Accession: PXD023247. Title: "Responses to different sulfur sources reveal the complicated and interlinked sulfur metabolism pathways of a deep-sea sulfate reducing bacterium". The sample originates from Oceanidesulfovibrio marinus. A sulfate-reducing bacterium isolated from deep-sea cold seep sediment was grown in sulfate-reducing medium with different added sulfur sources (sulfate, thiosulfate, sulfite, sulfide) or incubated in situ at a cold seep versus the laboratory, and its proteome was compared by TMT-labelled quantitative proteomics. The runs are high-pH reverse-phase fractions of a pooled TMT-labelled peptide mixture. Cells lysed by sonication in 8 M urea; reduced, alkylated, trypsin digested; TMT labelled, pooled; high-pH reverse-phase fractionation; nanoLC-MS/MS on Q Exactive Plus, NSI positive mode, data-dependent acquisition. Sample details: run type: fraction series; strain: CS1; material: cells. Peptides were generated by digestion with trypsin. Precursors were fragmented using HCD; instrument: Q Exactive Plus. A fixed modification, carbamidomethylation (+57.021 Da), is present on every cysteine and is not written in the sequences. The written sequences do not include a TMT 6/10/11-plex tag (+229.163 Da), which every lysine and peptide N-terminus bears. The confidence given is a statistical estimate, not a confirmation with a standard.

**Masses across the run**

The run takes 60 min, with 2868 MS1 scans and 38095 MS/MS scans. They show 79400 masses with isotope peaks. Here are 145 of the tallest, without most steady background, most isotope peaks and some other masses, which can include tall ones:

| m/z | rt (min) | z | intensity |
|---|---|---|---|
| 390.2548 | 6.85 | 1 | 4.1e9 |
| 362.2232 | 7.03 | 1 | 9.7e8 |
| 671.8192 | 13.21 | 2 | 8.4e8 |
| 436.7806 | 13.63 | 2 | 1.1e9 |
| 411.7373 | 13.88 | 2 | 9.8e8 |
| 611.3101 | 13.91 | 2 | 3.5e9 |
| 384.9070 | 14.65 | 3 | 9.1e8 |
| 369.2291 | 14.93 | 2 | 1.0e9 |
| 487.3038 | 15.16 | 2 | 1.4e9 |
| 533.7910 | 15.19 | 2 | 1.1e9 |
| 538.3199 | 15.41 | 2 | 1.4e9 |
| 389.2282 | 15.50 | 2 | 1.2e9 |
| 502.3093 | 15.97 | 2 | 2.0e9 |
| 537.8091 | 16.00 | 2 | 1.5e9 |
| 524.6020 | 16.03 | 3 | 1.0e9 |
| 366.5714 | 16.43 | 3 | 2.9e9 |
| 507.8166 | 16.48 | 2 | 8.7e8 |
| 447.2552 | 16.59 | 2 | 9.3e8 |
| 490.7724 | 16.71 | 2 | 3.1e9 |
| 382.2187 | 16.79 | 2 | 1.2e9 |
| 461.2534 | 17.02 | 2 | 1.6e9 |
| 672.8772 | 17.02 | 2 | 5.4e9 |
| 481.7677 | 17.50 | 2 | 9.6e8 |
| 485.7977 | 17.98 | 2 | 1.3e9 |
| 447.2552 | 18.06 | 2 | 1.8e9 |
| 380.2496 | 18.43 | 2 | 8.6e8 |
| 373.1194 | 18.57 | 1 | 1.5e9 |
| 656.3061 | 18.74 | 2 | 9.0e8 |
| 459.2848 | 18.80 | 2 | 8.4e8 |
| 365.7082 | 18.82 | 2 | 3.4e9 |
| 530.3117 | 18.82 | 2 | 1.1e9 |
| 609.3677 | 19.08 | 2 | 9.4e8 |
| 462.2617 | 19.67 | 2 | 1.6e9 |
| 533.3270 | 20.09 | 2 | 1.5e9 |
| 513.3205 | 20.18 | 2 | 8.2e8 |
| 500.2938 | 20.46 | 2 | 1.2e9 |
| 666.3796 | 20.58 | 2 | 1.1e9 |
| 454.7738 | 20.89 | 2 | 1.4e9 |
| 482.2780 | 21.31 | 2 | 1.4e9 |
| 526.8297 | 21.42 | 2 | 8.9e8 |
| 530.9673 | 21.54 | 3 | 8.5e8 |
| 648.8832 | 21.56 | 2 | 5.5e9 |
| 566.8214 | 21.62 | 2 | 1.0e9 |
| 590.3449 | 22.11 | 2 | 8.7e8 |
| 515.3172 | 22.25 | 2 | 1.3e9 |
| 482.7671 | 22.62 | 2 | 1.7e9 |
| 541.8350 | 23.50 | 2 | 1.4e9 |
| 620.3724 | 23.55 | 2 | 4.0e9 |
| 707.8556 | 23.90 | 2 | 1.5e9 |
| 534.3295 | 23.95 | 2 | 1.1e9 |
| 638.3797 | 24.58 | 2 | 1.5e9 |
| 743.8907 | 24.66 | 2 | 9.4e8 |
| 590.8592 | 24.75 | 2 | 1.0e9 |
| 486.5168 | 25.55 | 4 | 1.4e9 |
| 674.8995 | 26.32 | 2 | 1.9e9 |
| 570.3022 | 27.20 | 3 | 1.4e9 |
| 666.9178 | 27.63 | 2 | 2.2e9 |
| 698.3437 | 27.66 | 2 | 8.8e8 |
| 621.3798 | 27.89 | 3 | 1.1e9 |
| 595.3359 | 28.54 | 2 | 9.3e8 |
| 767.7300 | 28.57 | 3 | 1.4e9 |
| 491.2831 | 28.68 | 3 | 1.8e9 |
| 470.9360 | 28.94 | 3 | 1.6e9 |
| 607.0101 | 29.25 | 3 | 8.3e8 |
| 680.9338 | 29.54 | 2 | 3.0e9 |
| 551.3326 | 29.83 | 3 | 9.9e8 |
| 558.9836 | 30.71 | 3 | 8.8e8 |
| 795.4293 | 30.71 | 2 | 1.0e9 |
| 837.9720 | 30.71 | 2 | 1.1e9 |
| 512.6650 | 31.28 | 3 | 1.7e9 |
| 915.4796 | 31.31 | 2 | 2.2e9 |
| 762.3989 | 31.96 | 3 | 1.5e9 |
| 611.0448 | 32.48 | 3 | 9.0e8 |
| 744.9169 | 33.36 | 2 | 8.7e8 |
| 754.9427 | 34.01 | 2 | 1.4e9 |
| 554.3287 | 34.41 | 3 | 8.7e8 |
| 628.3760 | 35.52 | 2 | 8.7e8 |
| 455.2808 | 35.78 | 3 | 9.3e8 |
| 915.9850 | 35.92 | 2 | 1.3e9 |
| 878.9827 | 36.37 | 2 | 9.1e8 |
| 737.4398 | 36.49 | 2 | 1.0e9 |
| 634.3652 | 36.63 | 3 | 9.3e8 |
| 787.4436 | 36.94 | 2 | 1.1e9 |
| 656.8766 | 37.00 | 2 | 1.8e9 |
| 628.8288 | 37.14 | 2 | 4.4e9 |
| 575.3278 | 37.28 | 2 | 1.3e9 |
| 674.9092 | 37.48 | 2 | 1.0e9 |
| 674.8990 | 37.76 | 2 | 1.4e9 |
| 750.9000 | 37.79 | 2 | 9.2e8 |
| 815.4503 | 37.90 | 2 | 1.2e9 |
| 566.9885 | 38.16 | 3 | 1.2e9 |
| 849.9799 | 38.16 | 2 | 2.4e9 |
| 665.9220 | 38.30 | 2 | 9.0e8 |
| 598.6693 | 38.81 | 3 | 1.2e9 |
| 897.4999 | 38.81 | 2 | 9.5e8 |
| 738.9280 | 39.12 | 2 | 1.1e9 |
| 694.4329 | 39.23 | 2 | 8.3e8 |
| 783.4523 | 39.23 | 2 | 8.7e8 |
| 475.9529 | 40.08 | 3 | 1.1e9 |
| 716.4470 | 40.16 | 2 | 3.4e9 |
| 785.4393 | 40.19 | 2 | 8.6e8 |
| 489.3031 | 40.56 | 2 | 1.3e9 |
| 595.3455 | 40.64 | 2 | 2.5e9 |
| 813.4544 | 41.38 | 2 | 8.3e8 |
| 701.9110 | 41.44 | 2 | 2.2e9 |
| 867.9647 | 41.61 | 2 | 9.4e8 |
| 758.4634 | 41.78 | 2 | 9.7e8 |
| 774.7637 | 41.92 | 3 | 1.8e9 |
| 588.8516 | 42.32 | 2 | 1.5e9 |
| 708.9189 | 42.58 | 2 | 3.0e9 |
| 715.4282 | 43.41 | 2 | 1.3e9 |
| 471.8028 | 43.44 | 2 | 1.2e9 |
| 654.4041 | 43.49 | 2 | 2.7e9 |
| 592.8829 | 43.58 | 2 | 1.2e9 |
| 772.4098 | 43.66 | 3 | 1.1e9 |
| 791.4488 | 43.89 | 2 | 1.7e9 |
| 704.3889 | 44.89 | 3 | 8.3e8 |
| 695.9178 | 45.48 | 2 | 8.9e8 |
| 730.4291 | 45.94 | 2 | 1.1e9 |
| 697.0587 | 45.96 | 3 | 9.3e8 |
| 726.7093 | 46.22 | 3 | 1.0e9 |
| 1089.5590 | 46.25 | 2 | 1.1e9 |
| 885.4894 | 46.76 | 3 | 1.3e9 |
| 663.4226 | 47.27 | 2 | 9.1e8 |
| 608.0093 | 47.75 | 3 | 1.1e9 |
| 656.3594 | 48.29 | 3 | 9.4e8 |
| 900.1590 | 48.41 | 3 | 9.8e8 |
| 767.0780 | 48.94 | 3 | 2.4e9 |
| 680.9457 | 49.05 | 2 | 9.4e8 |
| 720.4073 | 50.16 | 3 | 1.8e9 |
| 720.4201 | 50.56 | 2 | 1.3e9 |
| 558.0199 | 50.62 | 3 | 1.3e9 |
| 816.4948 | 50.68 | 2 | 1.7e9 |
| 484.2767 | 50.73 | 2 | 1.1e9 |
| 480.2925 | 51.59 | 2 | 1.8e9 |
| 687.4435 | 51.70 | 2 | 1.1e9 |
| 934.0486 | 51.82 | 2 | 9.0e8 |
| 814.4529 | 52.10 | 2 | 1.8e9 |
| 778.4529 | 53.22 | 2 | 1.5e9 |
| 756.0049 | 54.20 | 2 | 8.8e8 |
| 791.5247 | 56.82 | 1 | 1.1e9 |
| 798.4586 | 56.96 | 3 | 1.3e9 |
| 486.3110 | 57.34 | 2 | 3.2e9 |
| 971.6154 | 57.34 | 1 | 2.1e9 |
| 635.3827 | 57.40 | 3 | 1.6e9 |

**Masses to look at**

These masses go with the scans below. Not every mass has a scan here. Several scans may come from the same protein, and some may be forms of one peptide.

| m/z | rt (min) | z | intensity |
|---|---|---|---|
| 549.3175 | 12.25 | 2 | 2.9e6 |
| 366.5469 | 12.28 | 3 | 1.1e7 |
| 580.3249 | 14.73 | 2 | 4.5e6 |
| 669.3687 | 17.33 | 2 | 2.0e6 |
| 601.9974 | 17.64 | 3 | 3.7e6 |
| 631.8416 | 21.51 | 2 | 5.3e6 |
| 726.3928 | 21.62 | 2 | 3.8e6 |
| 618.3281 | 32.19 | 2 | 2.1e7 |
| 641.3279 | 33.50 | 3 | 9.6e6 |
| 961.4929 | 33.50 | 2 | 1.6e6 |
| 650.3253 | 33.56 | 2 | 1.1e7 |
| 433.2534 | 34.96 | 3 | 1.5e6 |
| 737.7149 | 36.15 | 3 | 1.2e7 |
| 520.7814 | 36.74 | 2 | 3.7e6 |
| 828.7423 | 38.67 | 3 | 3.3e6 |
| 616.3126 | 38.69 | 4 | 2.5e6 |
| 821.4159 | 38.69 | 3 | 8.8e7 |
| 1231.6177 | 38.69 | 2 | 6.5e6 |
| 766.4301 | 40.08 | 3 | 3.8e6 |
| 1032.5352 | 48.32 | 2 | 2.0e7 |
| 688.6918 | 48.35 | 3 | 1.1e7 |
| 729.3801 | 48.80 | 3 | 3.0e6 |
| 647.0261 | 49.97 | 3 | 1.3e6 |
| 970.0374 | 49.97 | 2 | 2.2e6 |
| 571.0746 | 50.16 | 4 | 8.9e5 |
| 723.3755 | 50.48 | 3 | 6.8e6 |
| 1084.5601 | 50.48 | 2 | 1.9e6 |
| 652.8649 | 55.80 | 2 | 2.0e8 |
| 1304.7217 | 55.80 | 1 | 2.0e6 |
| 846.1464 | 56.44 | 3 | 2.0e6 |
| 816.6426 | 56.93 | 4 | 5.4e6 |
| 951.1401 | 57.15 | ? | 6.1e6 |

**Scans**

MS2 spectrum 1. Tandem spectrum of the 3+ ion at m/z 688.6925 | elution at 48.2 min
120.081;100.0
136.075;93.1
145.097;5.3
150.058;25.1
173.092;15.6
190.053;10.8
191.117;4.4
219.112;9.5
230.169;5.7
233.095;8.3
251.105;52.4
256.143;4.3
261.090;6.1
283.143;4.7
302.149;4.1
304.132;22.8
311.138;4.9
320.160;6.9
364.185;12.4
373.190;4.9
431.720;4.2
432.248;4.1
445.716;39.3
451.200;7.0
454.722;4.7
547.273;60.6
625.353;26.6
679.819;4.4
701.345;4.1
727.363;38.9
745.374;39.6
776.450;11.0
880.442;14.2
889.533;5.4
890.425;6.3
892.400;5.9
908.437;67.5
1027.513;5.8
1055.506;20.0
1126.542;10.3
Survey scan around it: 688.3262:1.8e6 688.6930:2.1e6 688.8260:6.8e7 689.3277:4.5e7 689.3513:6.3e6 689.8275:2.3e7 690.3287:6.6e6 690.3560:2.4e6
Marked peaks:
- 892.400: y8
- 776.450: b5
- 889.533: b6 +L
- 136.075: immonium Y
- 230.169: cleaved tag
First choice: IYVGNLPWSASEDEVR
Match confidence: 50%
Competing matches: other, 50%
Protein: RNA-binding protein (DQK91_13565, A0A6P1ZFQ6), if the peptide is right

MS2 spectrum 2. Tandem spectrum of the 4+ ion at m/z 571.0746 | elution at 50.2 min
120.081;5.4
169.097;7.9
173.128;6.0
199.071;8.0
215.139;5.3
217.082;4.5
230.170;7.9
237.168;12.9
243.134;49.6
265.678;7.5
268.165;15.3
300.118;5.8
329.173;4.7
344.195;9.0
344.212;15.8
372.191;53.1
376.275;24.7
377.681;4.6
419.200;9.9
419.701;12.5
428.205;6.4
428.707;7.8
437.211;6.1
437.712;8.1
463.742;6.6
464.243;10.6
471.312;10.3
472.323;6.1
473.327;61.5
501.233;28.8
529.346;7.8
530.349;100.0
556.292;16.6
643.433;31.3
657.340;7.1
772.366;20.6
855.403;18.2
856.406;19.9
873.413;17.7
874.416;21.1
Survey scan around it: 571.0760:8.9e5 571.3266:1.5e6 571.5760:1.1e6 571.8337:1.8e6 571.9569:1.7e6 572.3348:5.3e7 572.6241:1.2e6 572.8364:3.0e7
Marked peaks: no ion series assigned
First choice: none found

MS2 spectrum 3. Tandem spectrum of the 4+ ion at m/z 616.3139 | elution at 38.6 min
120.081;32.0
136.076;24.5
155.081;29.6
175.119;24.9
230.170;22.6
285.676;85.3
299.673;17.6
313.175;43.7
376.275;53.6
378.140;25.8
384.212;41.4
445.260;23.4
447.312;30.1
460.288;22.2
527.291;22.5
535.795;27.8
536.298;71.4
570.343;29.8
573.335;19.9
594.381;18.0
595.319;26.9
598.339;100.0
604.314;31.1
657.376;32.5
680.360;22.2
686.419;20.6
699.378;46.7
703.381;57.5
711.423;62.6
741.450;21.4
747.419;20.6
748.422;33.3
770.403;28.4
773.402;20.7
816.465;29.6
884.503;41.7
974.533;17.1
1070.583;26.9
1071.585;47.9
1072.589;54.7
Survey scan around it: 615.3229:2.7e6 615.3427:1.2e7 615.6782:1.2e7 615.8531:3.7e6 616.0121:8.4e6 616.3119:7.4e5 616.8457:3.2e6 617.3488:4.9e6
Marked peaks:
- 376.275: y1 +K
- 680.360: y4 +GSC
- 604.314: b4
- 703.381: b5 +V
- 816.465: b6 +I
- 120.081: immonium F
- 136.076: immonium Y
- 230.170: cleaved tag
First choice: SETGVITFDPGYANTGSCK
Match confidence: 90%
Competing matches: -
Protein: Citrate synthase (E8L03_18340, A0ABX6NME2)

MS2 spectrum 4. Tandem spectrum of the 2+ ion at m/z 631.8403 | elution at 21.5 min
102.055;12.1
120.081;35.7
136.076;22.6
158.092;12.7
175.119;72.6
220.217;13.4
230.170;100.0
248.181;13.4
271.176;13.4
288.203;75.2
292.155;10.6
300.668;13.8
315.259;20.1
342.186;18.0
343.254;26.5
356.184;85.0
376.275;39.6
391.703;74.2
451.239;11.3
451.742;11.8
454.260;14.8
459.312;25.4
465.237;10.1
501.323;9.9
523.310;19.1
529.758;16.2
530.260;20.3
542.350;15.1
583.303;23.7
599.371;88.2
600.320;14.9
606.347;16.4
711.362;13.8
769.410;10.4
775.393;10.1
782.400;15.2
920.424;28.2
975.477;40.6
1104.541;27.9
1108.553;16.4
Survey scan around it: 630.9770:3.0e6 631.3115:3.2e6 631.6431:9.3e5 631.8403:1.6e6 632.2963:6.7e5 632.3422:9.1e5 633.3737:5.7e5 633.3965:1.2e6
Marked peaks:
- 175.119: y1 +R
- 288.203: y2 +L
- 920.424: y8
- 343.254: b1 +I
- 501.323: b3 +SA
- 775.393: b5 +CN
- 975.477: b7 +AE
- 158.092: y1-NH3
- 271.176: y2-NH3
- 315.259: a1
- 102.055: immonium E
- 230.170: cleaved tag
First choice: ISACNAELR
Match confidence: 99%
Competing matches: -
Protein: Phenylacetate--CoA ligase family protein (E8L03_11910, A0ABX6NH95)

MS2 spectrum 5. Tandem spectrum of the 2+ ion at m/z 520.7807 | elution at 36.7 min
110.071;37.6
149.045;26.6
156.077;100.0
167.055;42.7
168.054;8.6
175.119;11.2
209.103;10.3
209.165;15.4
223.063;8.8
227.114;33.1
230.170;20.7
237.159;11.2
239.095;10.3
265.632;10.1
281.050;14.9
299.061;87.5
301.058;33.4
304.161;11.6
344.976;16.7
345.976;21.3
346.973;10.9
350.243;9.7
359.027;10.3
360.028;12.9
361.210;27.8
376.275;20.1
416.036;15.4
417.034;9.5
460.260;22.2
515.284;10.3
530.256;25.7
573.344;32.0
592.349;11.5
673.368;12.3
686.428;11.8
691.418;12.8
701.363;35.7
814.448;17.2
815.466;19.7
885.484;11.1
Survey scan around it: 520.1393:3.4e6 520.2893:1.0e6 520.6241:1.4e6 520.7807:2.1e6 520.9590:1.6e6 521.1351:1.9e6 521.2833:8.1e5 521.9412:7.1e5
Marked peaks:
- 156.077: y1 +H
- 227.114: y2 +A
- 361.210: b1 +M
- 515.284: b3 +PG
- 701.363: b4 +W
- 814.448: b5 +I
- 885.484: b6 +A
- 209.103: y2-H2O
- 673.368: a4
- 110.071: immonium H
- 230.170: cleaved tag
First choice: MPGWIAH
Match confidence: 98%
Competing matches: -
Protein: Citrate synthase (E8L03_18340, A0ABX6NME2)

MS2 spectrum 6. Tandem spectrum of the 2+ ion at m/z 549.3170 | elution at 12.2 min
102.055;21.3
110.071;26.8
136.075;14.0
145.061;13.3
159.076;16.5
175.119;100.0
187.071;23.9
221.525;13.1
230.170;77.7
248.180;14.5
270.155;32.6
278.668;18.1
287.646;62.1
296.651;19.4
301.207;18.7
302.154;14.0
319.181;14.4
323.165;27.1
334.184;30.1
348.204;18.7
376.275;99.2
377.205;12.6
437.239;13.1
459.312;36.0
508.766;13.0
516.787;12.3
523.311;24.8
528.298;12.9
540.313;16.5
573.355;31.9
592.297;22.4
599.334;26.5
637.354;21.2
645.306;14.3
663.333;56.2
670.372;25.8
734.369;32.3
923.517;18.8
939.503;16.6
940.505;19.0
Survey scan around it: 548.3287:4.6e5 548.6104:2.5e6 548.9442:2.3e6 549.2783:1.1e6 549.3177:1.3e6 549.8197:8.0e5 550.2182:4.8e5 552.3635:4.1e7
Marked peaks:
- 175.119: y1 +R
- 301.207: b1 +A
- 348.204: b5++
- 923.517: b7 +ID
- 540.313: precursor-H2O++
- 110.071: immonium H
- 230.170: cleaved tag
First choice: ALSHGIDR
Match confidence: 90%
Competing matches: -
Protein: ABC transporter substrate-binding protein (E8L03_00480, A0ABX6NA68)
Apparently also in the isolation window: M(+15.99)QSAASGENM(+15.99)K, charge 3, m/z 548.61; its peaks: y1 376.275, y2 523.311, b3 592.297, y3 637.354, b4 663.333, b5 734.369

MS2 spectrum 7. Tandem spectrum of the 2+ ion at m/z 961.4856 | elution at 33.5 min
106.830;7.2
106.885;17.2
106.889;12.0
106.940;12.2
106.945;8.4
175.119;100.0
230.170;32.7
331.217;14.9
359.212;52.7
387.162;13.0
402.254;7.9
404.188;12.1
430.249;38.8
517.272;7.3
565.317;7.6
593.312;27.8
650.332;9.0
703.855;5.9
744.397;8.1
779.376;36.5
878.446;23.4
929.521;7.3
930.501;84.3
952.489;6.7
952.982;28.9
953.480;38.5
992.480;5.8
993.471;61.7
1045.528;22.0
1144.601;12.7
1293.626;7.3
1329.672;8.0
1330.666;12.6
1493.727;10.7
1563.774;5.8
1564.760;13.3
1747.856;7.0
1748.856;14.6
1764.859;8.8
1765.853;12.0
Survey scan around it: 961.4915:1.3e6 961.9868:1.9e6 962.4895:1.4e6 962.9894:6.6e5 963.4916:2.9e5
Marked peaks:
- 175.119: y1 +R
- 404.188: y3 +ND
- 517.272: y4 +I
- 744.397: y6 +NL
- 930.501: y8 +SV
- 1329.672: y12
- 1563.774: y14 +AY
- 359.212: b1 +E
- 430.249: b2 +A
- 593.312: b3 +Y
- 650.332: b4 +G
- 779.376: b5 +E
- 878.446: b6 +V
- 992.480: b7 +N
- 1747.856: b14
- 387.162: y3-NH3
- 331.217: a1
- 402.254: a2
- 565.317: a3
- 952.489: precursor-H2O++
- 952.982: precursor-NH3++
- 230.170: cleaved tag
- 953.480: precursor-NH3++ isotope
- 1330.666: y12 isotope
First choice: EAYGEVNSVNLINDR
Match confidence: 90%
Competing matches: -
Protein: RNA-binding protein (DQK91_13565, A0A6P1ZFQ6)

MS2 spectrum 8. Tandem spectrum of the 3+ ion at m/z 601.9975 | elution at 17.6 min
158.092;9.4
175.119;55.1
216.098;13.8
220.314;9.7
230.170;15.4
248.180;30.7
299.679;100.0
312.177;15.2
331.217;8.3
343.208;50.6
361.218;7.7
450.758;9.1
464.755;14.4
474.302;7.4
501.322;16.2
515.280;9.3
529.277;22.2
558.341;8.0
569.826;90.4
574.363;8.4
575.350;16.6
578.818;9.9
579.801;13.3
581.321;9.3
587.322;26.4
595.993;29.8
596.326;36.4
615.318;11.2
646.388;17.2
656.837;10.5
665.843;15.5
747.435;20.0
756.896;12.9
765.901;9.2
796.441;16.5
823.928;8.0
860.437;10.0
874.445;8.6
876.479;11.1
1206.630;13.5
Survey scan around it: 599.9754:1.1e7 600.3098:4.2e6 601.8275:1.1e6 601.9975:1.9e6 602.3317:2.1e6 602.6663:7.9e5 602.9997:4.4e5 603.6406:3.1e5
Marked peaks:
- 175.119: y1 +R
- 361.218: y3 +SV
- 474.302: y4 +L
- 575.350: y5 +T
- 646.388: y6 +A
- 747.435: y7 +T
- 876.479: y8 +E
- 1206.630: y11 +TTQ
- 299.679: b3++ +RPD
- 464.755: b6++ +TTQ
- 529.277: b7++ +E
- 579.801: b8++ +T
- 615.318: b9++ +A
- 665.843: b10++ +T
- 765.901: b12++ +LS
- 158.092: y1-NH3
- 343.208: y3-H2O
- 581.321: b3-NH3
- 656.837: b10-H2O++
- 756.896: b12-H2O++
- 595.993: precursor-H2O+++
- 596.326: precursor-NH3+++
- 230.170: cleaved tag
First choice: RPDTTQETATLSVR
Match confidence: 99%
Competing matches: -
Protein: Citrate synthase (E8L03_18340, A0ABX6NME2)

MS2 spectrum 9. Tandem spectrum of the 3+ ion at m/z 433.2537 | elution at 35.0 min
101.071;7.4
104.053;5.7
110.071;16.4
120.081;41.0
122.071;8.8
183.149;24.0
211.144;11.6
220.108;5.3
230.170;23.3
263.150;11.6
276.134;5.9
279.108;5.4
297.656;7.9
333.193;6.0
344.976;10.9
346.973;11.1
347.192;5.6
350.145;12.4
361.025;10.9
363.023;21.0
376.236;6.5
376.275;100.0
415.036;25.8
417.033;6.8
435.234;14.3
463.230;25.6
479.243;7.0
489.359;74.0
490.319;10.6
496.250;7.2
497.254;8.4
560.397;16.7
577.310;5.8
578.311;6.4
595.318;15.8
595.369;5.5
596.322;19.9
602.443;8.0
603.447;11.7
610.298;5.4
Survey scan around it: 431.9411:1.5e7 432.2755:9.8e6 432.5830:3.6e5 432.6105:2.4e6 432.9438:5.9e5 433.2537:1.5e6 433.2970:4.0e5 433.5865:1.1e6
Marked peaks:
- 376.275: y1 +K
- 489.359: y2 +L
- 560.397: y3 +A
- 230.170: cleaved tag
First choice: SEEYALK
Match confidence: 90%
Competing matches: -
Protein: ABC transporter substrate-binding protein (E8L03_00480, A0ABX6NA68)

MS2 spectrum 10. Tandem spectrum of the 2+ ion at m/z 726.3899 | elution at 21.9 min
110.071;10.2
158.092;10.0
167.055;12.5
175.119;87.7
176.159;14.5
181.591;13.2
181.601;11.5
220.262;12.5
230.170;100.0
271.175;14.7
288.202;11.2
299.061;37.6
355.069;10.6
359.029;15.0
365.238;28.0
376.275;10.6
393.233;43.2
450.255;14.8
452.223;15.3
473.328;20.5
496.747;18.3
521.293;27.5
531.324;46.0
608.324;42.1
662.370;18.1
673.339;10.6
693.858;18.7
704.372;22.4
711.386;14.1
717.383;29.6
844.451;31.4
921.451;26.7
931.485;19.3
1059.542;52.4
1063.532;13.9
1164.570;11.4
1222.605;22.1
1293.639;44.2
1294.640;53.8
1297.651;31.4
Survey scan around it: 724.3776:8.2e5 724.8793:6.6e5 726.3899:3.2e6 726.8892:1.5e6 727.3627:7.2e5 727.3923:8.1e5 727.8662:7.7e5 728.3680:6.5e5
Marked peaks:
- 175.119: y1 +R
- 288.202: y2 +L
- 531.324: y5 +AAT
- 844.451: y8 +PSE
- 931.485: y9 +S
- 1059.542: y11 +GA
- 393.233: b1 +Y
- 450.255: b2 +G
- 521.293: b3 +A
- 608.324: b4 +S
- 921.451: b7 +PSE
- 1063.532: b9 +AA
- 1164.570: b10 +T
- 158.092: y1-NH3
- 271.175: y2-NH3
- 365.238: a1
- 717.383: precursor-H2O++
- 230.170: cleaved tag
First choice: YGASPSEAATLR
Match confidence: 99%
Competing matches: -
Protein: Phenylacetate--CoA ligase family protein (E8L03_11910, A0ABX6NH95)

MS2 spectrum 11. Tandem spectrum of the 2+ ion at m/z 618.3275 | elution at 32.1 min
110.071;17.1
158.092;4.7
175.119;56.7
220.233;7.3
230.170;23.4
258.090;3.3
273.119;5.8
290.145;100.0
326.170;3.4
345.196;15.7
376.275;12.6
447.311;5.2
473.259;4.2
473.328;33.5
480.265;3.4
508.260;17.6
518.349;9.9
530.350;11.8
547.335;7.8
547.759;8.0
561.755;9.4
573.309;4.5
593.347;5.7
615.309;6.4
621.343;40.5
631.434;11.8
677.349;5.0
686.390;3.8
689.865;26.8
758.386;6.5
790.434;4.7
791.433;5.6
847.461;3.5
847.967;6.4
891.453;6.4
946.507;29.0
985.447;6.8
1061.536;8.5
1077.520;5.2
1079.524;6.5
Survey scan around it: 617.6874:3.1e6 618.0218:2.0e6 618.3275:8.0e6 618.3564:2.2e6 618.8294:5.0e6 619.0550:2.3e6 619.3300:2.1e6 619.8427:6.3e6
Marked peaks:
- 175.119: y1 +R
- 290.145: y2 +D
- 615.309: y5 +PLD
- 891.453: y7 +YL
- 345.196: b1 +D
- 508.260: b2 +Y
- 621.343: b3 +L
- 946.507: b6 +PLD
- 1061.536: b7 +D
- 158.092: y1-NH3
- 273.119: y2-NH3
- 480.265: a2
- 593.347: a3
- 326.170: internal PLD
- 230.170: cleaved tag
First choice: DYLPLDDR
Match confidence: 99%
Competing matches: -
Protein: Citrate synthase (E8L03_18340, A0ABX6NME2)

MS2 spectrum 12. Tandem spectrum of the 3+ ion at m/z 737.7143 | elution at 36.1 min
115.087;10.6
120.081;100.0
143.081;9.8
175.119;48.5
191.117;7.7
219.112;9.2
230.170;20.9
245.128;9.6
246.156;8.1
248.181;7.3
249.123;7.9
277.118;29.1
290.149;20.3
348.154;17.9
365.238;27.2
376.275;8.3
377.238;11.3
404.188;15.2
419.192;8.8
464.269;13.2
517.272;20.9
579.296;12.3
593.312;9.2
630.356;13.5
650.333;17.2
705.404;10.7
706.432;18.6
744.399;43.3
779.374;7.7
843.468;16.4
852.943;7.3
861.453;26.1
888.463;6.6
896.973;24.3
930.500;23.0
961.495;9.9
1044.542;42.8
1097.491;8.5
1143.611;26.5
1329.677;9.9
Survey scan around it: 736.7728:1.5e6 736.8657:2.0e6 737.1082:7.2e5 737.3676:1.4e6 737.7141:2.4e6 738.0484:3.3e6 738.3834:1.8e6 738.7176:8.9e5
Against scan 7, the neutral mass is about 289.16 Da heavier. The peaks in common include scan 7's y1, y3, y4, y6, y8 and y12.
Marked peaks:
- 175.119: y1 +R
- 290.149: y2 +D
- 404.188: y3 +N
- 517.272: y4 +I
- 630.356: y5 +L
- 744.399: y6 +N
- 843.468: y7 +V
- 930.500: y8 +S
- 1044.542: y9 +N
- 1143.611: y10 +V
- 1329.677: y12 +GE
- 191.117: internal AF-CO
- 219.112: internal AF
- 249.123: internal FE-CO
- 277.118: internal FE
- 348.154: internal AFE
- 419.192: internal AFEA
- 120.081: immonium F
- 230.170: cleaved tag
First choice: AAFEAYGEVNSVNLINDR
Match confidence: 99%
Competing matches: -
Protein: RNA-binding protein (DQK91_13565, A0A6P1ZFQ6)

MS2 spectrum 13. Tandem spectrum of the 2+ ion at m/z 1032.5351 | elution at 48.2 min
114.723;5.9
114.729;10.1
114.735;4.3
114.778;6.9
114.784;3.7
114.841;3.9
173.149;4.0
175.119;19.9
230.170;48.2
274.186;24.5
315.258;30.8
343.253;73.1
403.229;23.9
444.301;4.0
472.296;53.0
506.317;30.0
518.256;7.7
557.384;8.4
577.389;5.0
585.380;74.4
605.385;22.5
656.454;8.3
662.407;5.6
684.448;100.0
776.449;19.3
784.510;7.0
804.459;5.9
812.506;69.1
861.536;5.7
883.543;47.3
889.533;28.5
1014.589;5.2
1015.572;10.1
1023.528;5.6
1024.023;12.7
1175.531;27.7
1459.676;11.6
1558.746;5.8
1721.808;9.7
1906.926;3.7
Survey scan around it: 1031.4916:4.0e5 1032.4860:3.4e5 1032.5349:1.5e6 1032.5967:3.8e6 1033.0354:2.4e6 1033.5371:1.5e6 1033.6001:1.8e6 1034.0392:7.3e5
Marked peaks:
- 175.119: y1 +R
- 274.186: y2 +V
- 403.229: y3 +E
- 518.256: y4 +D
- 1175.531: y10
- 1459.676: y13 +GNL
- 1558.746: y14 +V
- 1721.808: y15 +Y
- 343.253: b1 +I
- 506.317: b2 +Y
- 605.385: b3 +V
- 662.407: b4 +G
- 776.449: b5 +N
- 889.533: b6 +L
- 315.258: a1
- 577.389: a3
- 861.536: a6
- 1023.528: precursor-H2O++
- 1024.023: precursor-NH3++
- 230.170: cleaved tag
First choice: IYVGNLPWSASEDEVR
Match confidence: 99%
Competing matches: -
Protein: RNA-binding protein (DQK91_13565, A0A6P1ZFQ6)

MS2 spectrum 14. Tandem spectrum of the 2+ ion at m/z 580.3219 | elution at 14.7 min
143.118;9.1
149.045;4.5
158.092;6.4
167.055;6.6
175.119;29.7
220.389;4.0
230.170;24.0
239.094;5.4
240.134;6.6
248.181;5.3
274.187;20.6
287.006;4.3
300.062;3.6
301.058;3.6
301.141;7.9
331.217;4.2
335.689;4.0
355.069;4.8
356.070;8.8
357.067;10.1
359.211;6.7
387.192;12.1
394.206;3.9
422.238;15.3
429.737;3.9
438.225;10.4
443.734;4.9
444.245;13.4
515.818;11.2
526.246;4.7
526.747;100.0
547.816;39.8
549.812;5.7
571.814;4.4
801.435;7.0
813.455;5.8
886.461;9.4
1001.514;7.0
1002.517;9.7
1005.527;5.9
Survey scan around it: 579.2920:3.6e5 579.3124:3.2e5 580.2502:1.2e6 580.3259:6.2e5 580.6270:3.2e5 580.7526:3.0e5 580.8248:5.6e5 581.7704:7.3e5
Marked peaks:
- 175.119: y1 +R
- 274.187: y2 +V
- 801.435: y7
- 359.211: b1 +E
- 387.192: b5++
- 886.461: b6 +L
- 443.734: b6++
- 158.092: y1-NH3
- 331.217: a1
- 571.814: precursor-NH3++
- 230.170: cleaved tag
First choice: EHGYGLVR
Match confidence: 90%
Competing matches: -
Protein: ABC transporter substrate-binding protein (E8L03_00480, A0ABX6NA68)

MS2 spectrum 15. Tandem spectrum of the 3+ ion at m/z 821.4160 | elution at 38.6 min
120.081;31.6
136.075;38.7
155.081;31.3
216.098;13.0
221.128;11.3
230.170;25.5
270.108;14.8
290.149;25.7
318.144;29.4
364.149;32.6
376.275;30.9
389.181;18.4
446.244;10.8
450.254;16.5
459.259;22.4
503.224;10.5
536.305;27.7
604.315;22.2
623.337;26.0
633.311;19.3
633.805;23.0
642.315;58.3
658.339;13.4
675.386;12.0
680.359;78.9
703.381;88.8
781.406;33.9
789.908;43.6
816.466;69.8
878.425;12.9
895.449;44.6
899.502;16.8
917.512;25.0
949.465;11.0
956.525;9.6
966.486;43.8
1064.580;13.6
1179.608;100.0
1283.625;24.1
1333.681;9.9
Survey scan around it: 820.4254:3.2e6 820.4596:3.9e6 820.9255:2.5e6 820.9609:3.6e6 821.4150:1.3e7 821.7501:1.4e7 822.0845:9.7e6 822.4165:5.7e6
Same neutral mass as scan 3, in a different charge state and at about the same time. Shared peaks include scan 3's b4, b5, b6, y1 and y4.
Marked peaks:
- 376.275: y1 +K
- 536.305: y2 +C
- 623.337: y3 +S
- 680.359: y4 +G
- 781.406: y5 +T
- 895.449: y6 +N
- 966.486: y7 +A
- 1283.625: y10 +PGY
- 642.315: y10++
- 446.244: b2 +SE
- 604.315: b4 +TG
- 703.381: b5 +V
- 816.466: b6 +I
- 917.512: b7 +T
- 1064.580: b8 +F
- 1179.608: b9 +D
- 1333.681: b11 +PG
- 878.425: y6-NH3
- 949.465: y7-NH3
- 633.311: y10-H2O++
- 633.805: y10-NH3++
- 899.502: b7-H2O
- 675.386: a5
- 155.081: internal PG
- 216.098: internal NT
- 270.108: internal DPG
- 318.144: internal PGY
- 364.149: internal TFD
- 389.181: internal PGYA
- 503.224: internal PGYAN
- 120.081: immonium F
- 136.075: immonium Y
- 230.170: cleaved tag
First choice: SETGVITFDPGYANTGSCK
Match confidence: 99%
Competing matches: -
Protein: Citrate synthase (E8L03_18340, A0ABX6NME2)

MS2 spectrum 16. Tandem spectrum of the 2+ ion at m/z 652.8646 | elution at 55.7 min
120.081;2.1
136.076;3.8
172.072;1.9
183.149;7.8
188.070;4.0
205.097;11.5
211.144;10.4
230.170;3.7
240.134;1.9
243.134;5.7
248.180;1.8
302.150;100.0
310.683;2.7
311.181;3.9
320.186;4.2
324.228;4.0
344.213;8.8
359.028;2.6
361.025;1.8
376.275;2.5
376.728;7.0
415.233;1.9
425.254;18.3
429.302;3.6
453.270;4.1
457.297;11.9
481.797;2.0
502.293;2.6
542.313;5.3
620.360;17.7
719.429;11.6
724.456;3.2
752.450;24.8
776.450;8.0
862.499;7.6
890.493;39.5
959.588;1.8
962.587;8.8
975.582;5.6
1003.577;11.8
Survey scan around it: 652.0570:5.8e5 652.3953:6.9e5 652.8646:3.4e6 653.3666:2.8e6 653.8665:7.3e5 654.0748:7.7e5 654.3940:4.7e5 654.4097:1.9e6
Marked peaks:
- 205.097: y1 +W
- 302.150: y2 +P
- 415.233: y3 +L
- 344.213: b1 +N
- 457.297: b2 +I
- 620.360: b3 +Y
- 719.429: b4 +V
- 776.450: b5 +G
- 890.493: b6 +N
- 1003.577: b7 +L
- 429.302: a2
- 862.499: a6
- 975.582: a7
- 172.072: internal GN
- 183.149: internal LP-CO
- 211.144: internal LP
- 136.076: immonium Y
- 230.170: cleaved tag
First choice: NIYVGNLPW
Match confidence: 99%
Competing matches: -
Protein: RNA-binding protein (DQK91_13565, A0A6P1ZFQ6)

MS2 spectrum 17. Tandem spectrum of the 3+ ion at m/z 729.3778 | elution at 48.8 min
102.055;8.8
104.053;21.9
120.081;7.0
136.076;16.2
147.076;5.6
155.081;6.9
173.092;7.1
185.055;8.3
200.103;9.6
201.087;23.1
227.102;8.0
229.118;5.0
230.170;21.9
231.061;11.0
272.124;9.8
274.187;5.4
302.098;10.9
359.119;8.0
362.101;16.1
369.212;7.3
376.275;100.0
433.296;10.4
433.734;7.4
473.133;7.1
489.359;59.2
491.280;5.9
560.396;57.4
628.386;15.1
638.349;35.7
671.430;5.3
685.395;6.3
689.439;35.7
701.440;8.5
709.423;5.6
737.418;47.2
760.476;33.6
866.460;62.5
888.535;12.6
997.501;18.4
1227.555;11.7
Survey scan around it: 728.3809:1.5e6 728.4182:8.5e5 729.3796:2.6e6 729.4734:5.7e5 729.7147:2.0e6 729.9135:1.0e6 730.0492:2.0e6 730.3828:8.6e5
Marked peaks:
- 376.275: y1 +K
- 489.359: y2 +I
- 560.396: y3 +A
- 689.439: y4 +E
- 760.476: y5 +A
- 888.535: y7 +GA
- 491.280: b3 +GFG
- 638.349: b4 +F
- 737.418: b5 +V
- 866.460: b6 +E
- 997.501: b7 +M
- 1227.555: b9 +DD
- 671.430: y4-H2O
- 709.423: a5
- 173.092: internal AE-CO
- 200.103: internal AGA
- 201.087: internal AE
- 229.118: internal VE
- 231.061: internal DD
- 272.124: internal AAE
- 302.098: internal DDA
- 359.119: internal DDAG
- 362.101: internal MDD
- 102.055: immonium E
- 104.053: immonium M
- 120.081: immonium F
- 230.170: cleaved tag
First choice: GFGFVEMDDAGAAEAIK
Match confidence: 99%
Competing matches: -
Protein: RNA-binding protein (DQK91_13565, A0A6P1ZFQ6)

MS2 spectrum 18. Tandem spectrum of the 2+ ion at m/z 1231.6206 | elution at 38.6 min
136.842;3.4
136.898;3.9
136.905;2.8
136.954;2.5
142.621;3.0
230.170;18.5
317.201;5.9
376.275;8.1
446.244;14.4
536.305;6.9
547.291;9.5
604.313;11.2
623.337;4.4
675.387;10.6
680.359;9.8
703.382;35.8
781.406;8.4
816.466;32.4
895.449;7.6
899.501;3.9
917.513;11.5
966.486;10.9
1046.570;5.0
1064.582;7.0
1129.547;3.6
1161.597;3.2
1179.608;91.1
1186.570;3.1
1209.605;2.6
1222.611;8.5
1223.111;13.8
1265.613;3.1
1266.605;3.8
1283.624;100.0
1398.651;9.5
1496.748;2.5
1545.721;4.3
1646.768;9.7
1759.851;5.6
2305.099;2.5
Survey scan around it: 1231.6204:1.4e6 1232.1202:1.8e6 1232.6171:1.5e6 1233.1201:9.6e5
The same neutral mass as scan 3, in a different charge state and at about the same time. Shared peaks include scan 3's b4, b5, b6, y1 and y4.
Marked peaks:
- 376.275: y1 +K
- 536.305: y2 +C
- 623.337: y3 +S
- 680.359: y4 +G
- 781.406: y5 +T
- 895.449: y6 +N
- 966.486: y7 +A
- 1129.547: y8 +Y
- 1186.570: y9 +G
- 1283.624: y10 +P
- 1398.651: y11 +D
- 1545.721: y12 +F
- 1646.768: y13 +T
- 1759.851: y14 +I
- 317.201: b1 +S
- 446.244: b2 +E
- 547.291: b3 +T
- 604.313: b4 +G
- 703.382: b5 +V
- 816.466: b6 +I
- 917.513: b7 +T
- 1064.582: b8 +F
- 1179.608: b9 +D
- 1496.748: b12 +PGY
- 1265.613: y10-H2O
- 1266.605: y10-NH3
- 899.501: b7-H2O
- 1046.570: b8-H2O
- 1161.597: b9-H2O
- 675.387: a5
- 1222.611: precursor-H2O++
- 1223.111: precursor-NH3++
- 230.170: cleaved tag
First choice: SETGVITFDPGYANTGSCK
Match confidence: 99%
Competing matches: -
Protein: Citrate synthase (E8L03_18340, A0ABX6NME2)

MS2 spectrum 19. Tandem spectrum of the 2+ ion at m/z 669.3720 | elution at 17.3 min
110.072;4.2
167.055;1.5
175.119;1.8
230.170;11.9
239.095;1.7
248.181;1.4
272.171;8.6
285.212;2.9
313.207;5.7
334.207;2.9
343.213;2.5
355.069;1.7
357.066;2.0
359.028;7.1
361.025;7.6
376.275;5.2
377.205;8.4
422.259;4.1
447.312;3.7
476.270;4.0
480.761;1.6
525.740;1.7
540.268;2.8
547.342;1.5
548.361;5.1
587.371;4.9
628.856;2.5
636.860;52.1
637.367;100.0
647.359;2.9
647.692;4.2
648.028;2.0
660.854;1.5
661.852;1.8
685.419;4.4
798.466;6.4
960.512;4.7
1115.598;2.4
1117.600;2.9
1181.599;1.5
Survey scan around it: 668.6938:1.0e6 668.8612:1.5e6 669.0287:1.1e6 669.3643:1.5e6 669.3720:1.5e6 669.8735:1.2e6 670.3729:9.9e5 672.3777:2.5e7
Marked peaks:
- 376.275: y1 +K
- 587.371: y3 +PN
- 798.466: y5 +PN
- 377.205: b1 +M(+15.99)
- 540.268: b2 +Y
- 476.270: b2-CH4SO
- 637.367: precursor-CH4SO++
- 660.854: precursor-NH3++
- 230.170: cleaved tag
First choice: M(+15.99)YPNPNK
Match confidence: 45%
Competing matches: other, 55%
Protein: Citrate synthase (E8L03_18340, A0ABX6NME2), if the peptide is right

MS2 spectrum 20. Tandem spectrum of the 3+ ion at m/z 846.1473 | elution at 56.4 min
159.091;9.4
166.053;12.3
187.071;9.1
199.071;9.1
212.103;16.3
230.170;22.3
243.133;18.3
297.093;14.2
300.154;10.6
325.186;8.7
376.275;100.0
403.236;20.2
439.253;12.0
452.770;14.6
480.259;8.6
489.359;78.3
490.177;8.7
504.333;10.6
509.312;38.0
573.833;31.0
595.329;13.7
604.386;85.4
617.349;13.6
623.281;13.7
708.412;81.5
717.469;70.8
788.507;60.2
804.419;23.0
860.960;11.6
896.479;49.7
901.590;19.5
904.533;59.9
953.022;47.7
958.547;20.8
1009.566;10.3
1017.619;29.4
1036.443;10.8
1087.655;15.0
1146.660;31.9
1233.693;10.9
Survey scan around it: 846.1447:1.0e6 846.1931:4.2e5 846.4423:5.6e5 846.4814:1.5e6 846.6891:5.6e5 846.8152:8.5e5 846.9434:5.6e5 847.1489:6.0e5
Marked peaks:
- 376.275: y1 +K
- 489.359: y2 +I
- 604.386: y3 +D
- 717.469: y4 +I
- 788.507: y5 +A
- 901.590: y6 +L
- 1087.655: y8 +GE
- 595.329: b3 +TYT
- 708.412: b4 +L
- 904.533: b6 +PV
- 1017.619: b7 +L
- 1146.660: b8 +E
- 1233.693: b9 +S
- 187.071: internal EG
- 243.133: internal LE
- 300.154: internal GEL
- 439.253: internal PVLE
- 230.170: cleaved tag
First choice: TYTLPVLESSEGELAIDIK
Match confidence: 99%
Competing matches: -
Protein: Citrate synthase (E8L03_18340, A0ABX6NME2)

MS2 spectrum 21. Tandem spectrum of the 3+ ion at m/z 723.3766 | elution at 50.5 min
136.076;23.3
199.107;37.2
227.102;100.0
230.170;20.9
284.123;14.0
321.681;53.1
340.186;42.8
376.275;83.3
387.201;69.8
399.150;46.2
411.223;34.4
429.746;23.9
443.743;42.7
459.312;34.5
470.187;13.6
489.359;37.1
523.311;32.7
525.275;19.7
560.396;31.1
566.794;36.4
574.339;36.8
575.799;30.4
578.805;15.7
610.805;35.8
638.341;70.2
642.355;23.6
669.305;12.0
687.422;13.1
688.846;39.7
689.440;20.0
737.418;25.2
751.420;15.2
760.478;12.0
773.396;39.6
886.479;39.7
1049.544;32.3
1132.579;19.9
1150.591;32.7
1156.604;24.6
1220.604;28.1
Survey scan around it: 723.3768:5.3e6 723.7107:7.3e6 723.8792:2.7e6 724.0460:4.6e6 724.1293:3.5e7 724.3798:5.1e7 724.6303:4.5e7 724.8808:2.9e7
Marked peaks:
- 376.275: y1 +K
- 489.359: y2 +I
- 560.396: y3 +A
- 689.440: y4 +E
- 760.478: y5 +A
- 737.418: b5
- 230.170: cleaved tag
First choice: GFGFVEMDD(-18.01)AGAAEAIK
Match confidence: 15%
Competing matches: GFGFVEMD(-18.01)DAGAAEAIK, 15%; GFGFVE(-18.01)MDDAGAAEAIK, 10%; other, 60%
Protein: RNA-binding protein (DQK91_13565, A0A6P1ZFQ6), if the peptide is right

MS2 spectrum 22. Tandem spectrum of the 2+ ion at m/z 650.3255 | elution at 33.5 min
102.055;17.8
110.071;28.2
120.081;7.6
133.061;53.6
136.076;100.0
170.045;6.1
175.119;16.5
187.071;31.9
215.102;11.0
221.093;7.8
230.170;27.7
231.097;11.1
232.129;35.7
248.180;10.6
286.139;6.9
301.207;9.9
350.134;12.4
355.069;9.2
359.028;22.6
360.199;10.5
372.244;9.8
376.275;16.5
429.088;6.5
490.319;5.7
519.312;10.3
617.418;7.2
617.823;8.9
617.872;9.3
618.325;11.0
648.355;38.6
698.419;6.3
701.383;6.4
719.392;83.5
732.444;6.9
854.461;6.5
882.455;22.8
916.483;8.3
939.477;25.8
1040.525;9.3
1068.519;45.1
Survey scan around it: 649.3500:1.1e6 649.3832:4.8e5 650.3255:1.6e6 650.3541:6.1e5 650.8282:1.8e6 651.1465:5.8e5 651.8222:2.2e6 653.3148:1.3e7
Marked peaks:
- 133.061: y1 +N
- 232.129: y2 +V
- 301.207: b1 +A
- 372.244: b2 +A
- 519.312: b3 +F
- 648.355: b4 +E
- 719.392: b5 +A
- 882.455: b6 +Y
- 939.477: b7 +G
- 1068.519: b8 +E
- 215.102: y2-NH3
- 701.383: b5-H2O
- 854.461: a6
- 1040.525: a8
- 187.071: internal GE
- 221.093: internal YG
- 286.139: internal GEV
- 350.134: internal YGE
- 102.055: immonium E
- 120.081: immonium F
- 136.076: immonium Y
- 230.170: cleaved tag
First choice: AAFEAYGEVN
Match confidence: 99%
Competing matches: -
Protein: RNA-binding protein (DQK91_13565, A0A6P1ZFQ6)

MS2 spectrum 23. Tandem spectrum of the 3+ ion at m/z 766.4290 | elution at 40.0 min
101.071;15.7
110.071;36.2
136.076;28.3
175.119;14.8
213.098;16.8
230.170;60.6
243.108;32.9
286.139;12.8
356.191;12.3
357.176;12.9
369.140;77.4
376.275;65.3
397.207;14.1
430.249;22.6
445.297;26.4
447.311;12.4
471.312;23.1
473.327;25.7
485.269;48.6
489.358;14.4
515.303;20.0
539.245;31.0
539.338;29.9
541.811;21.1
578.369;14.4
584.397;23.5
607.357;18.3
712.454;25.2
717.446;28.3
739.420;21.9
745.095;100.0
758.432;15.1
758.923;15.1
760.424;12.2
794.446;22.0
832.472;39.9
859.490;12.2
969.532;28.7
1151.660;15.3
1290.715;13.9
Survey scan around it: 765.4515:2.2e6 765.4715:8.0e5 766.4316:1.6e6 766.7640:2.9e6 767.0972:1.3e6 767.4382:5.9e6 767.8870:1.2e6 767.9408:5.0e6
Marked peaks:
- 376.275: y1 +K
- 489.358: y2 +I
- 717.446: y4 +NN
- 832.472: y5 +D
- 969.532: y6 +H
- 485.269: y6++
- 541.811: y7++ +I
- 471.312: b3 +AAV
- 584.397: b4 +I
- 712.454: b5 +Q
- 859.490: b6 +M(+15.99)
- 1151.660: b9-CH4SO
- 745.095: precursor-CH4SO+++
- 760.424: precursor-H2O+++
- 357.176: internal LQD
- 101.071: immonium Q
- 110.071: immonium H
- 230.170: cleaved tag
First choice: AAVIQM(+15.99)LQDIHDNNIK
Match confidence: 99%
Competing matches: -
Protein: Citrate synthase (E8L03_18340, A0ABX6NME2)

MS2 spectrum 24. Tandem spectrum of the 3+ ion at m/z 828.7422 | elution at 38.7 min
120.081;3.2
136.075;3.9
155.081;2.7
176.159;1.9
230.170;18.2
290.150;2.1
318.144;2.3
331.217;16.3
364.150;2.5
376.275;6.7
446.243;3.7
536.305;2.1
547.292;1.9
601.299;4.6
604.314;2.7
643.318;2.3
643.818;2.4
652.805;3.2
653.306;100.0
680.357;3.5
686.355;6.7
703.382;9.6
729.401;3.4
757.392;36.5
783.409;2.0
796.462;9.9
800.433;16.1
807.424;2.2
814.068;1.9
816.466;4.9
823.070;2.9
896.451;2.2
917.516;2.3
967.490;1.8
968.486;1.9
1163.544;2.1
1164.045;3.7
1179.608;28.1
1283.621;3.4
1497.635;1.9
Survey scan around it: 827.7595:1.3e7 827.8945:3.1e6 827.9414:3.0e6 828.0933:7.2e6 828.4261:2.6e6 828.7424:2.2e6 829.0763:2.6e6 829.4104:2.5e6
Against scan 18, this peptide measures about 21.98 Da heavier. Shared peaks include that scan's b4, b5, b6, b7, y1, y2, y4 and y10.
Marked peaks:
- 376.275: y1 +K
- 536.305: y2 +C
- 680.357: y4 +GS
- 1283.621: y10
- 446.243: b2 +SE
- 547.292: b3 +T
- 604.314: b4 +G
- 703.382: b5 +V
- 816.466: b6 +I
- 917.516: b7 +T
- 823.070: precursor-NH3+++
- 120.081: immonium F
- 136.075: immonium Y
- 230.170: cleaved tag
First choice: SETGVITFDPGYANTGSCK with a sodium ion in place of a proton (+21.982 Da) (unlocalised)
Match confidence: 90%
Competing matches: -
Protein: Citrate synthase (E8L03_18340, A0ABX6NME2)

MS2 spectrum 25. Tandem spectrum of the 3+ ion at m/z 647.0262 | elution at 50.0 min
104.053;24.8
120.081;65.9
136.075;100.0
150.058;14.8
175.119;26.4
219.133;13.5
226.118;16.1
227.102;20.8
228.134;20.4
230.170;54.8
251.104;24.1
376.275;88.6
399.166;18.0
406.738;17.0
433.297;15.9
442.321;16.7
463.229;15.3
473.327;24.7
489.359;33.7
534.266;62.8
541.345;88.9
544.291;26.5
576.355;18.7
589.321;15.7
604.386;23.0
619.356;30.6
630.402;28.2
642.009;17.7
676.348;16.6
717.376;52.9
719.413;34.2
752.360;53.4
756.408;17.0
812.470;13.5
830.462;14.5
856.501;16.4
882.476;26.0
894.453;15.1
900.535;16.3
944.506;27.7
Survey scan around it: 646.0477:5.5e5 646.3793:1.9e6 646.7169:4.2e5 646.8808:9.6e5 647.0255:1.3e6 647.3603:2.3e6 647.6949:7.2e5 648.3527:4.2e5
Marked peaks:
- 376.275: y1 +K
- 489.359: y2 +L
- 604.386: y3 +D
- 719.413: y4 +D
- 882.476: y5 +Y
- 589.321: b3 +VME
- 717.376: b4 +Q
- 830.462: b5 +L
- 944.506: b6 +N
- 104.053: immonium M
- 136.075: immonium Y
- 230.170: cleaved tag
First choice: VMEQLNLYDDLK
Match confidence: 99%
Competing matches: -
Protein: ABC transporter substrate-binding protein (E8L03_00480, A0ABX6NA68)

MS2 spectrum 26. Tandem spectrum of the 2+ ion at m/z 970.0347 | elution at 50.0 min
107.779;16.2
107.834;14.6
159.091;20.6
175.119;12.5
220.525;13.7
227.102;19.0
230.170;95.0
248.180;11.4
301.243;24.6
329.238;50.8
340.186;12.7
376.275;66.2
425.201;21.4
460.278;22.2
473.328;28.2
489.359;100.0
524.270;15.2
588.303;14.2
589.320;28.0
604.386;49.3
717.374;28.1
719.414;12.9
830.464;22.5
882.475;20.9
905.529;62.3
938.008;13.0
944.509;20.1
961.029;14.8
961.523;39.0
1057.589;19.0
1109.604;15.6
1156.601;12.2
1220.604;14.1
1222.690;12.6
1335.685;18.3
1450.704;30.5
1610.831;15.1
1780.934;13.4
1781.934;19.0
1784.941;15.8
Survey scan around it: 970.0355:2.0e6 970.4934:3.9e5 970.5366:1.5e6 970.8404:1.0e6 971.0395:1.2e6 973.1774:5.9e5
Same neutral mass as scan 25, at another charge and at about the same time. Recurring here: scan 25's b4, b5, b6, y1, y2, y3, y4 and y5.
Marked peaks:
- 376.275: y1 +K
- 489.359: y2 +L
- 604.386: y3 +D
- 719.414: y4 +D
- 882.475: y5 +Y
- 1109.604: y7 +NL
- 1222.690: y8 +L
- 1610.831: y11 +MEQ
- 329.238: b1 +V
- 460.278: b2 +M
- 589.320: b3 +E
- 717.374: b4 +Q
- 830.464: b5 +L
- 944.509: b6 +N
- 1057.589: b7 +L
- 1335.685: b9 +YD
- 1450.704: b10 +D
- 301.243: a1
- 961.029: precursor-H2O++
- 961.523: precursor-NH3++
- 230.170: cleaved tag
First choice: VMEQLNLYDDLK
Match confidence: 99%
Competing matches: -
Protein: ABC transporter substrate-binding protein (E8L03_00480, A0ABX6NA68)

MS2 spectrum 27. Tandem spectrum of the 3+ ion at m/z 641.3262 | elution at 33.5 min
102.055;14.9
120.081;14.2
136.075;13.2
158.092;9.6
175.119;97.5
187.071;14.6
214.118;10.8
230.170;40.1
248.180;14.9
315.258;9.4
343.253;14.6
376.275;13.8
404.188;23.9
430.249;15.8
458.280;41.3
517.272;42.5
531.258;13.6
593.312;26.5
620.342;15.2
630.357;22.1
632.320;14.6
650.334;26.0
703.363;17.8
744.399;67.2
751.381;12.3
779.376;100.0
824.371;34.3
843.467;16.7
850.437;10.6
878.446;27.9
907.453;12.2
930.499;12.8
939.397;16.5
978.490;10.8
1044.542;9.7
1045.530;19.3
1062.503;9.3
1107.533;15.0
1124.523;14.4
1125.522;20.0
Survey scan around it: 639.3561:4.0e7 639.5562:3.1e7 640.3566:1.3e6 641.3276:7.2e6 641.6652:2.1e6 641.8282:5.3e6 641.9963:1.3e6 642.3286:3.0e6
Same neutral mass as scan 7, in a different charge state and at about the same time. The peaks in common include that scan's b4, b5, b6, y1, y3, y4, y6 and y8.
Marked peaks:
- 175.119: y1 +R
- 404.188: y3 +ND
- 517.272: y4 +I
- 630.357: y5 +L
- 744.399: y6 +N
- 843.467: y7 +V
- 930.499: y8 +S
- 1044.542: y9 +N
- 430.249: b2 +EA
- 593.312: b3 +Y
- 650.334: b4 +G
- 779.376: b5 +E
- 878.446: b6 +V
- 158.092: y1-NH3
- 632.320: b4-H2O
- 751.381: a5
- 187.071: internal GE
- 214.118: internal VN
- 102.055: immonium E
- 136.075: immonium Y
- 230.170: cleaved tag
First choice: EAYGEVNSVNLINDR
Match confidence: 90%
Competing matches: -
Protein: RNA-binding protein (DQK91_13565, A0A6P1ZFQ6)

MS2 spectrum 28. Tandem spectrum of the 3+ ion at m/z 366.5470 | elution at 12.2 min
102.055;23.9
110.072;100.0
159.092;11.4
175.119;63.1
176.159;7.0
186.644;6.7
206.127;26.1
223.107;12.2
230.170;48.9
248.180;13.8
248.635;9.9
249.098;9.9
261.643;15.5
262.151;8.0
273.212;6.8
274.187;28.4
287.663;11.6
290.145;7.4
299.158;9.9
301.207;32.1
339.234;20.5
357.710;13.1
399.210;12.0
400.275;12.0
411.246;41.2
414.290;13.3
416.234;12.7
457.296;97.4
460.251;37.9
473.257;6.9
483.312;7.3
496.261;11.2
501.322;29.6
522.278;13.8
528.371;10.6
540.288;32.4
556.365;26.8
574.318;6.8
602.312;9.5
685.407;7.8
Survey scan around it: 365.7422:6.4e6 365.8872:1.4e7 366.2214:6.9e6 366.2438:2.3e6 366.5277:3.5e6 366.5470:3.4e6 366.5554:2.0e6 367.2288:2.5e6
Marked peaks:
- 175.119: y1 +R
- 290.145: y2 +D
- 460.251: y4 +GI
- 299.158: y5++ +H
- 301.207: b1 +A
- 414.290: b2 +L
- 501.322: b3 +S
- 483.312: b3-H2O
- 273.212: a1
- 110.072: immonium H
- 230.170: cleaved tag
First choice: ALSHGIDR
Match confidence: 99%
Competing matches: -
Protein: ABC transporter substrate-binding protein (E8L03_00480, A0ABX6NA68)
Apparently also in the isolation window: AVGVEHVR, charge 3, m/z 365.89; its peaks: y2 274.187, b2 400.275, y3 411.246, b3 457.296, y4 540.288, b4 556.365, b5 685.407

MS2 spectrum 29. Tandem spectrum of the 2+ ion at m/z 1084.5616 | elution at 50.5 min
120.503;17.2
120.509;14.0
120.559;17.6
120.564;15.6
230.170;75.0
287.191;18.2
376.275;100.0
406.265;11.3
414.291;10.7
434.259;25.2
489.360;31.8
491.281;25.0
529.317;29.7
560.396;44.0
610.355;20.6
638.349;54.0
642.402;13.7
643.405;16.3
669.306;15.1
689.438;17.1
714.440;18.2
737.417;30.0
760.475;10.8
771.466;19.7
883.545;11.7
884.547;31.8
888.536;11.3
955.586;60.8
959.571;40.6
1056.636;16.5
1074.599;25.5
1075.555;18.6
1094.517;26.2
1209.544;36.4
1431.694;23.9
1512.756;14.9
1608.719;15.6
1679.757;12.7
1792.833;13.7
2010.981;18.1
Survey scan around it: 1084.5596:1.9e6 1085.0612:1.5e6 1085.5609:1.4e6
Marked peaks:
- 376.275: y1 +K
- 489.360: y2 +I
- 560.396: y3 +A
- 689.438: y4 +E
- 760.475: y5 +A
- 888.536: y7 +GA
- 959.571: y8 +A
- 1074.599: y9 +D
- 1431.694: y12 +EMD(-18.01)
- 287.191: b1 +G
- 434.259: b2 +F
- 491.281: b3 +G
- 638.349: b4 +F
- 737.417: b5 +V
- 1094.517: b8 +EMD(-18.01)
- 1209.544: b9 +D
- 1608.719: b14
- 1679.757: b15 +A
- 1792.833: b16 +I
- 1512.756: y13-H2O
- 406.265: a2
- 610.355: a4
- 1075.555: precursor-H2O++
- 230.170: cleaved tag
First choice: GFGFVEMD(-18.01)DAGAAEAIK
Match confidence: 50%
Competing matches: GFGFVE(-18.01)MDDAGAAEAIK, 40%
Protein: RNA-binding protein (DQK91_13565, A0A6P1ZFQ6)

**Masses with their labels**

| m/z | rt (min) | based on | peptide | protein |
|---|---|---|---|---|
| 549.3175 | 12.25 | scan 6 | ALSHGIDR | ABC transporter substrate-binding protein (A0ABX6NA68) |
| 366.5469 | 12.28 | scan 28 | ALSHGIDR | ABC transporter substrate-binding protein (A0ABX6NA68) |
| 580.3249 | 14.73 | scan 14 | EHGYGLVR | ABC transporter substrate-binding protein (A0ABX6NA68) |
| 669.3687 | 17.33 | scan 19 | M(+15.99)YPNPNK (only a guess) | Citrate synthase (A0ABX6NME2), if the peptide is right |
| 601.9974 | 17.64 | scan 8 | RPDTTQETATLSVR | Citrate synthase (A0ABX6NME2) |
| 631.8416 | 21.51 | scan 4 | ISACNAELR | Phenylacetate--CoA ligase family protein (A0ABX6NH95) |
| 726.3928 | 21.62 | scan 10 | YGASPSEAATLR | Phenylacetate--CoA ligase family protein (A0ABX6NH95) |
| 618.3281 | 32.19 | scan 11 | DYLPLDDR | Citrate synthase (A0ABX6NME2) |
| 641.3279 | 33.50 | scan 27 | EAYGEVNSVNLINDR | RNA-binding protein (A0A6P1ZFQ6) |
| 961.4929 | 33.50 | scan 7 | EAYGEVNSVNLINDR | RNA-binding protein (A0A6P1ZFQ6) |
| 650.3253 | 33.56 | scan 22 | AAFEAYGEVN | RNA-binding protein (A0A6P1ZFQ6) |
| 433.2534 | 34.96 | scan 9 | SEEYALK | ABC transporter substrate-binding protein (A0ABX6NA68) |
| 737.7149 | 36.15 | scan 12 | AAFEAYGEVNSVNLINDR | RNA-binding protein (A0A6P1ZFQ6) |
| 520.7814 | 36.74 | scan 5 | MPGWIAH | Citrate synthase (A0ABX6NME2) |
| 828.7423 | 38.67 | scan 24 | SETGVITFDPGYANTGSCK with a sodium ion in place of a proton (+21.982 Da); the site is not settled | Citrate synthase (A0ABX6NME2) |
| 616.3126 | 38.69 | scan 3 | SETGVITFDPGYANTGSCK | Citrate synthase (A0ABX6NME2) |
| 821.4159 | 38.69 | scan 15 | SETGVITFDPGYANTGSCK | Citrate synthase (A0ABX6NME2) |
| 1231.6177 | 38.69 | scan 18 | SETGVITFDPGYANTGSCK | Citrate synthase (A0ABX6NME2) |
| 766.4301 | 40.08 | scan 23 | AAVIQM(+15.99)LQDIHDNNIK | Citrate synthase (A0ABX6NME2) |
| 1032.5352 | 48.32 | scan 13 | IYVGNLPWSASEDEVR | RNA-binding protein (A0A6P1ZFQ6) |
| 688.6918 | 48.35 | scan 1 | IYVGNLPWSASEDEVR (uncertain) | RNA-binding protein (A0A6P1ZFQ6), if the peptide is right |
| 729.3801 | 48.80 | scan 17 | GFGFVEMDDAGAAEAIK | RNA-binding protein (A0A6P1ZFQ6) |
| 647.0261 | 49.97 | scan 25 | VMEQLNLYDDLK | ABC transporter substrate-binding protein (A0ABX6NA68) |
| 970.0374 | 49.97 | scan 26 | VMEQLNLYDDLK | ABC transporter substrate-binding protein (A0ABX6NA68) |
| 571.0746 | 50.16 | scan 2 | not assigned | - |
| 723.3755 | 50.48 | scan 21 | GFGFVEMDD(-18.01)AGAAEAIK (only a guess) | RNA-binding protein (A0A6P1ZFQ6), if the peptide is right |
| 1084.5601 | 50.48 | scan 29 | GFGFVEMD(-18.01)DAGAAEAIK (site uncertain) | RNA-binding protein (A0A6P1ZFQ6) |
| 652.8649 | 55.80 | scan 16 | NIYVGNLPW | RNA-binding protein (A0A6P1ZFQ6) |
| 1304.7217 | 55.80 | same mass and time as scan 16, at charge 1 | NIYVGNLPW | RNA-binding protein (A0A6P1ZFQ6) |
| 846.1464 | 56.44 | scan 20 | TYTLPVLESSEGELAIDIK | Citrate synthase (A0ABX6NME2) |
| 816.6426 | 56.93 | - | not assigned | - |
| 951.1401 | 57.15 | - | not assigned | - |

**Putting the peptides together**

- Scans 3, 5, 8, 11, 15, 18, 20, 23 and 24: 6 peptides of Citrate synthase (E8L03_18340, A0ABX6NME2). These scans cover residues 5-18, 21-39, 43-61, 277-292, 396-402 and 427-434 of its 434 residues. Scan 19 may belong here too.
- Scans 4 and 10: 2 peptides of Phenylacetate--CoA ligase family protein (E8L03_11910, A0ABX6NH95). These scans cover residues 358-378 of its 447 residues.
- Scans 6, 9, 14, 25, 26 and 28: 4 peptides of ABC transporter substrate-binding protein (E8L03_00480, A0ABX6NA68). These scans cover residues 429-436, 541-547, 604-615 and 647-654 of its 689 residues.
- Scans 7, 12, 13, 16, 17, 22, 27 and 29: 6 peptides of RNA-binding protein (DQK91_13565, A0A6P1ZFQ6). These scans cover residues 4-38 and 45-61 of its 87 residues. Scans 1 and 21 may belong here too.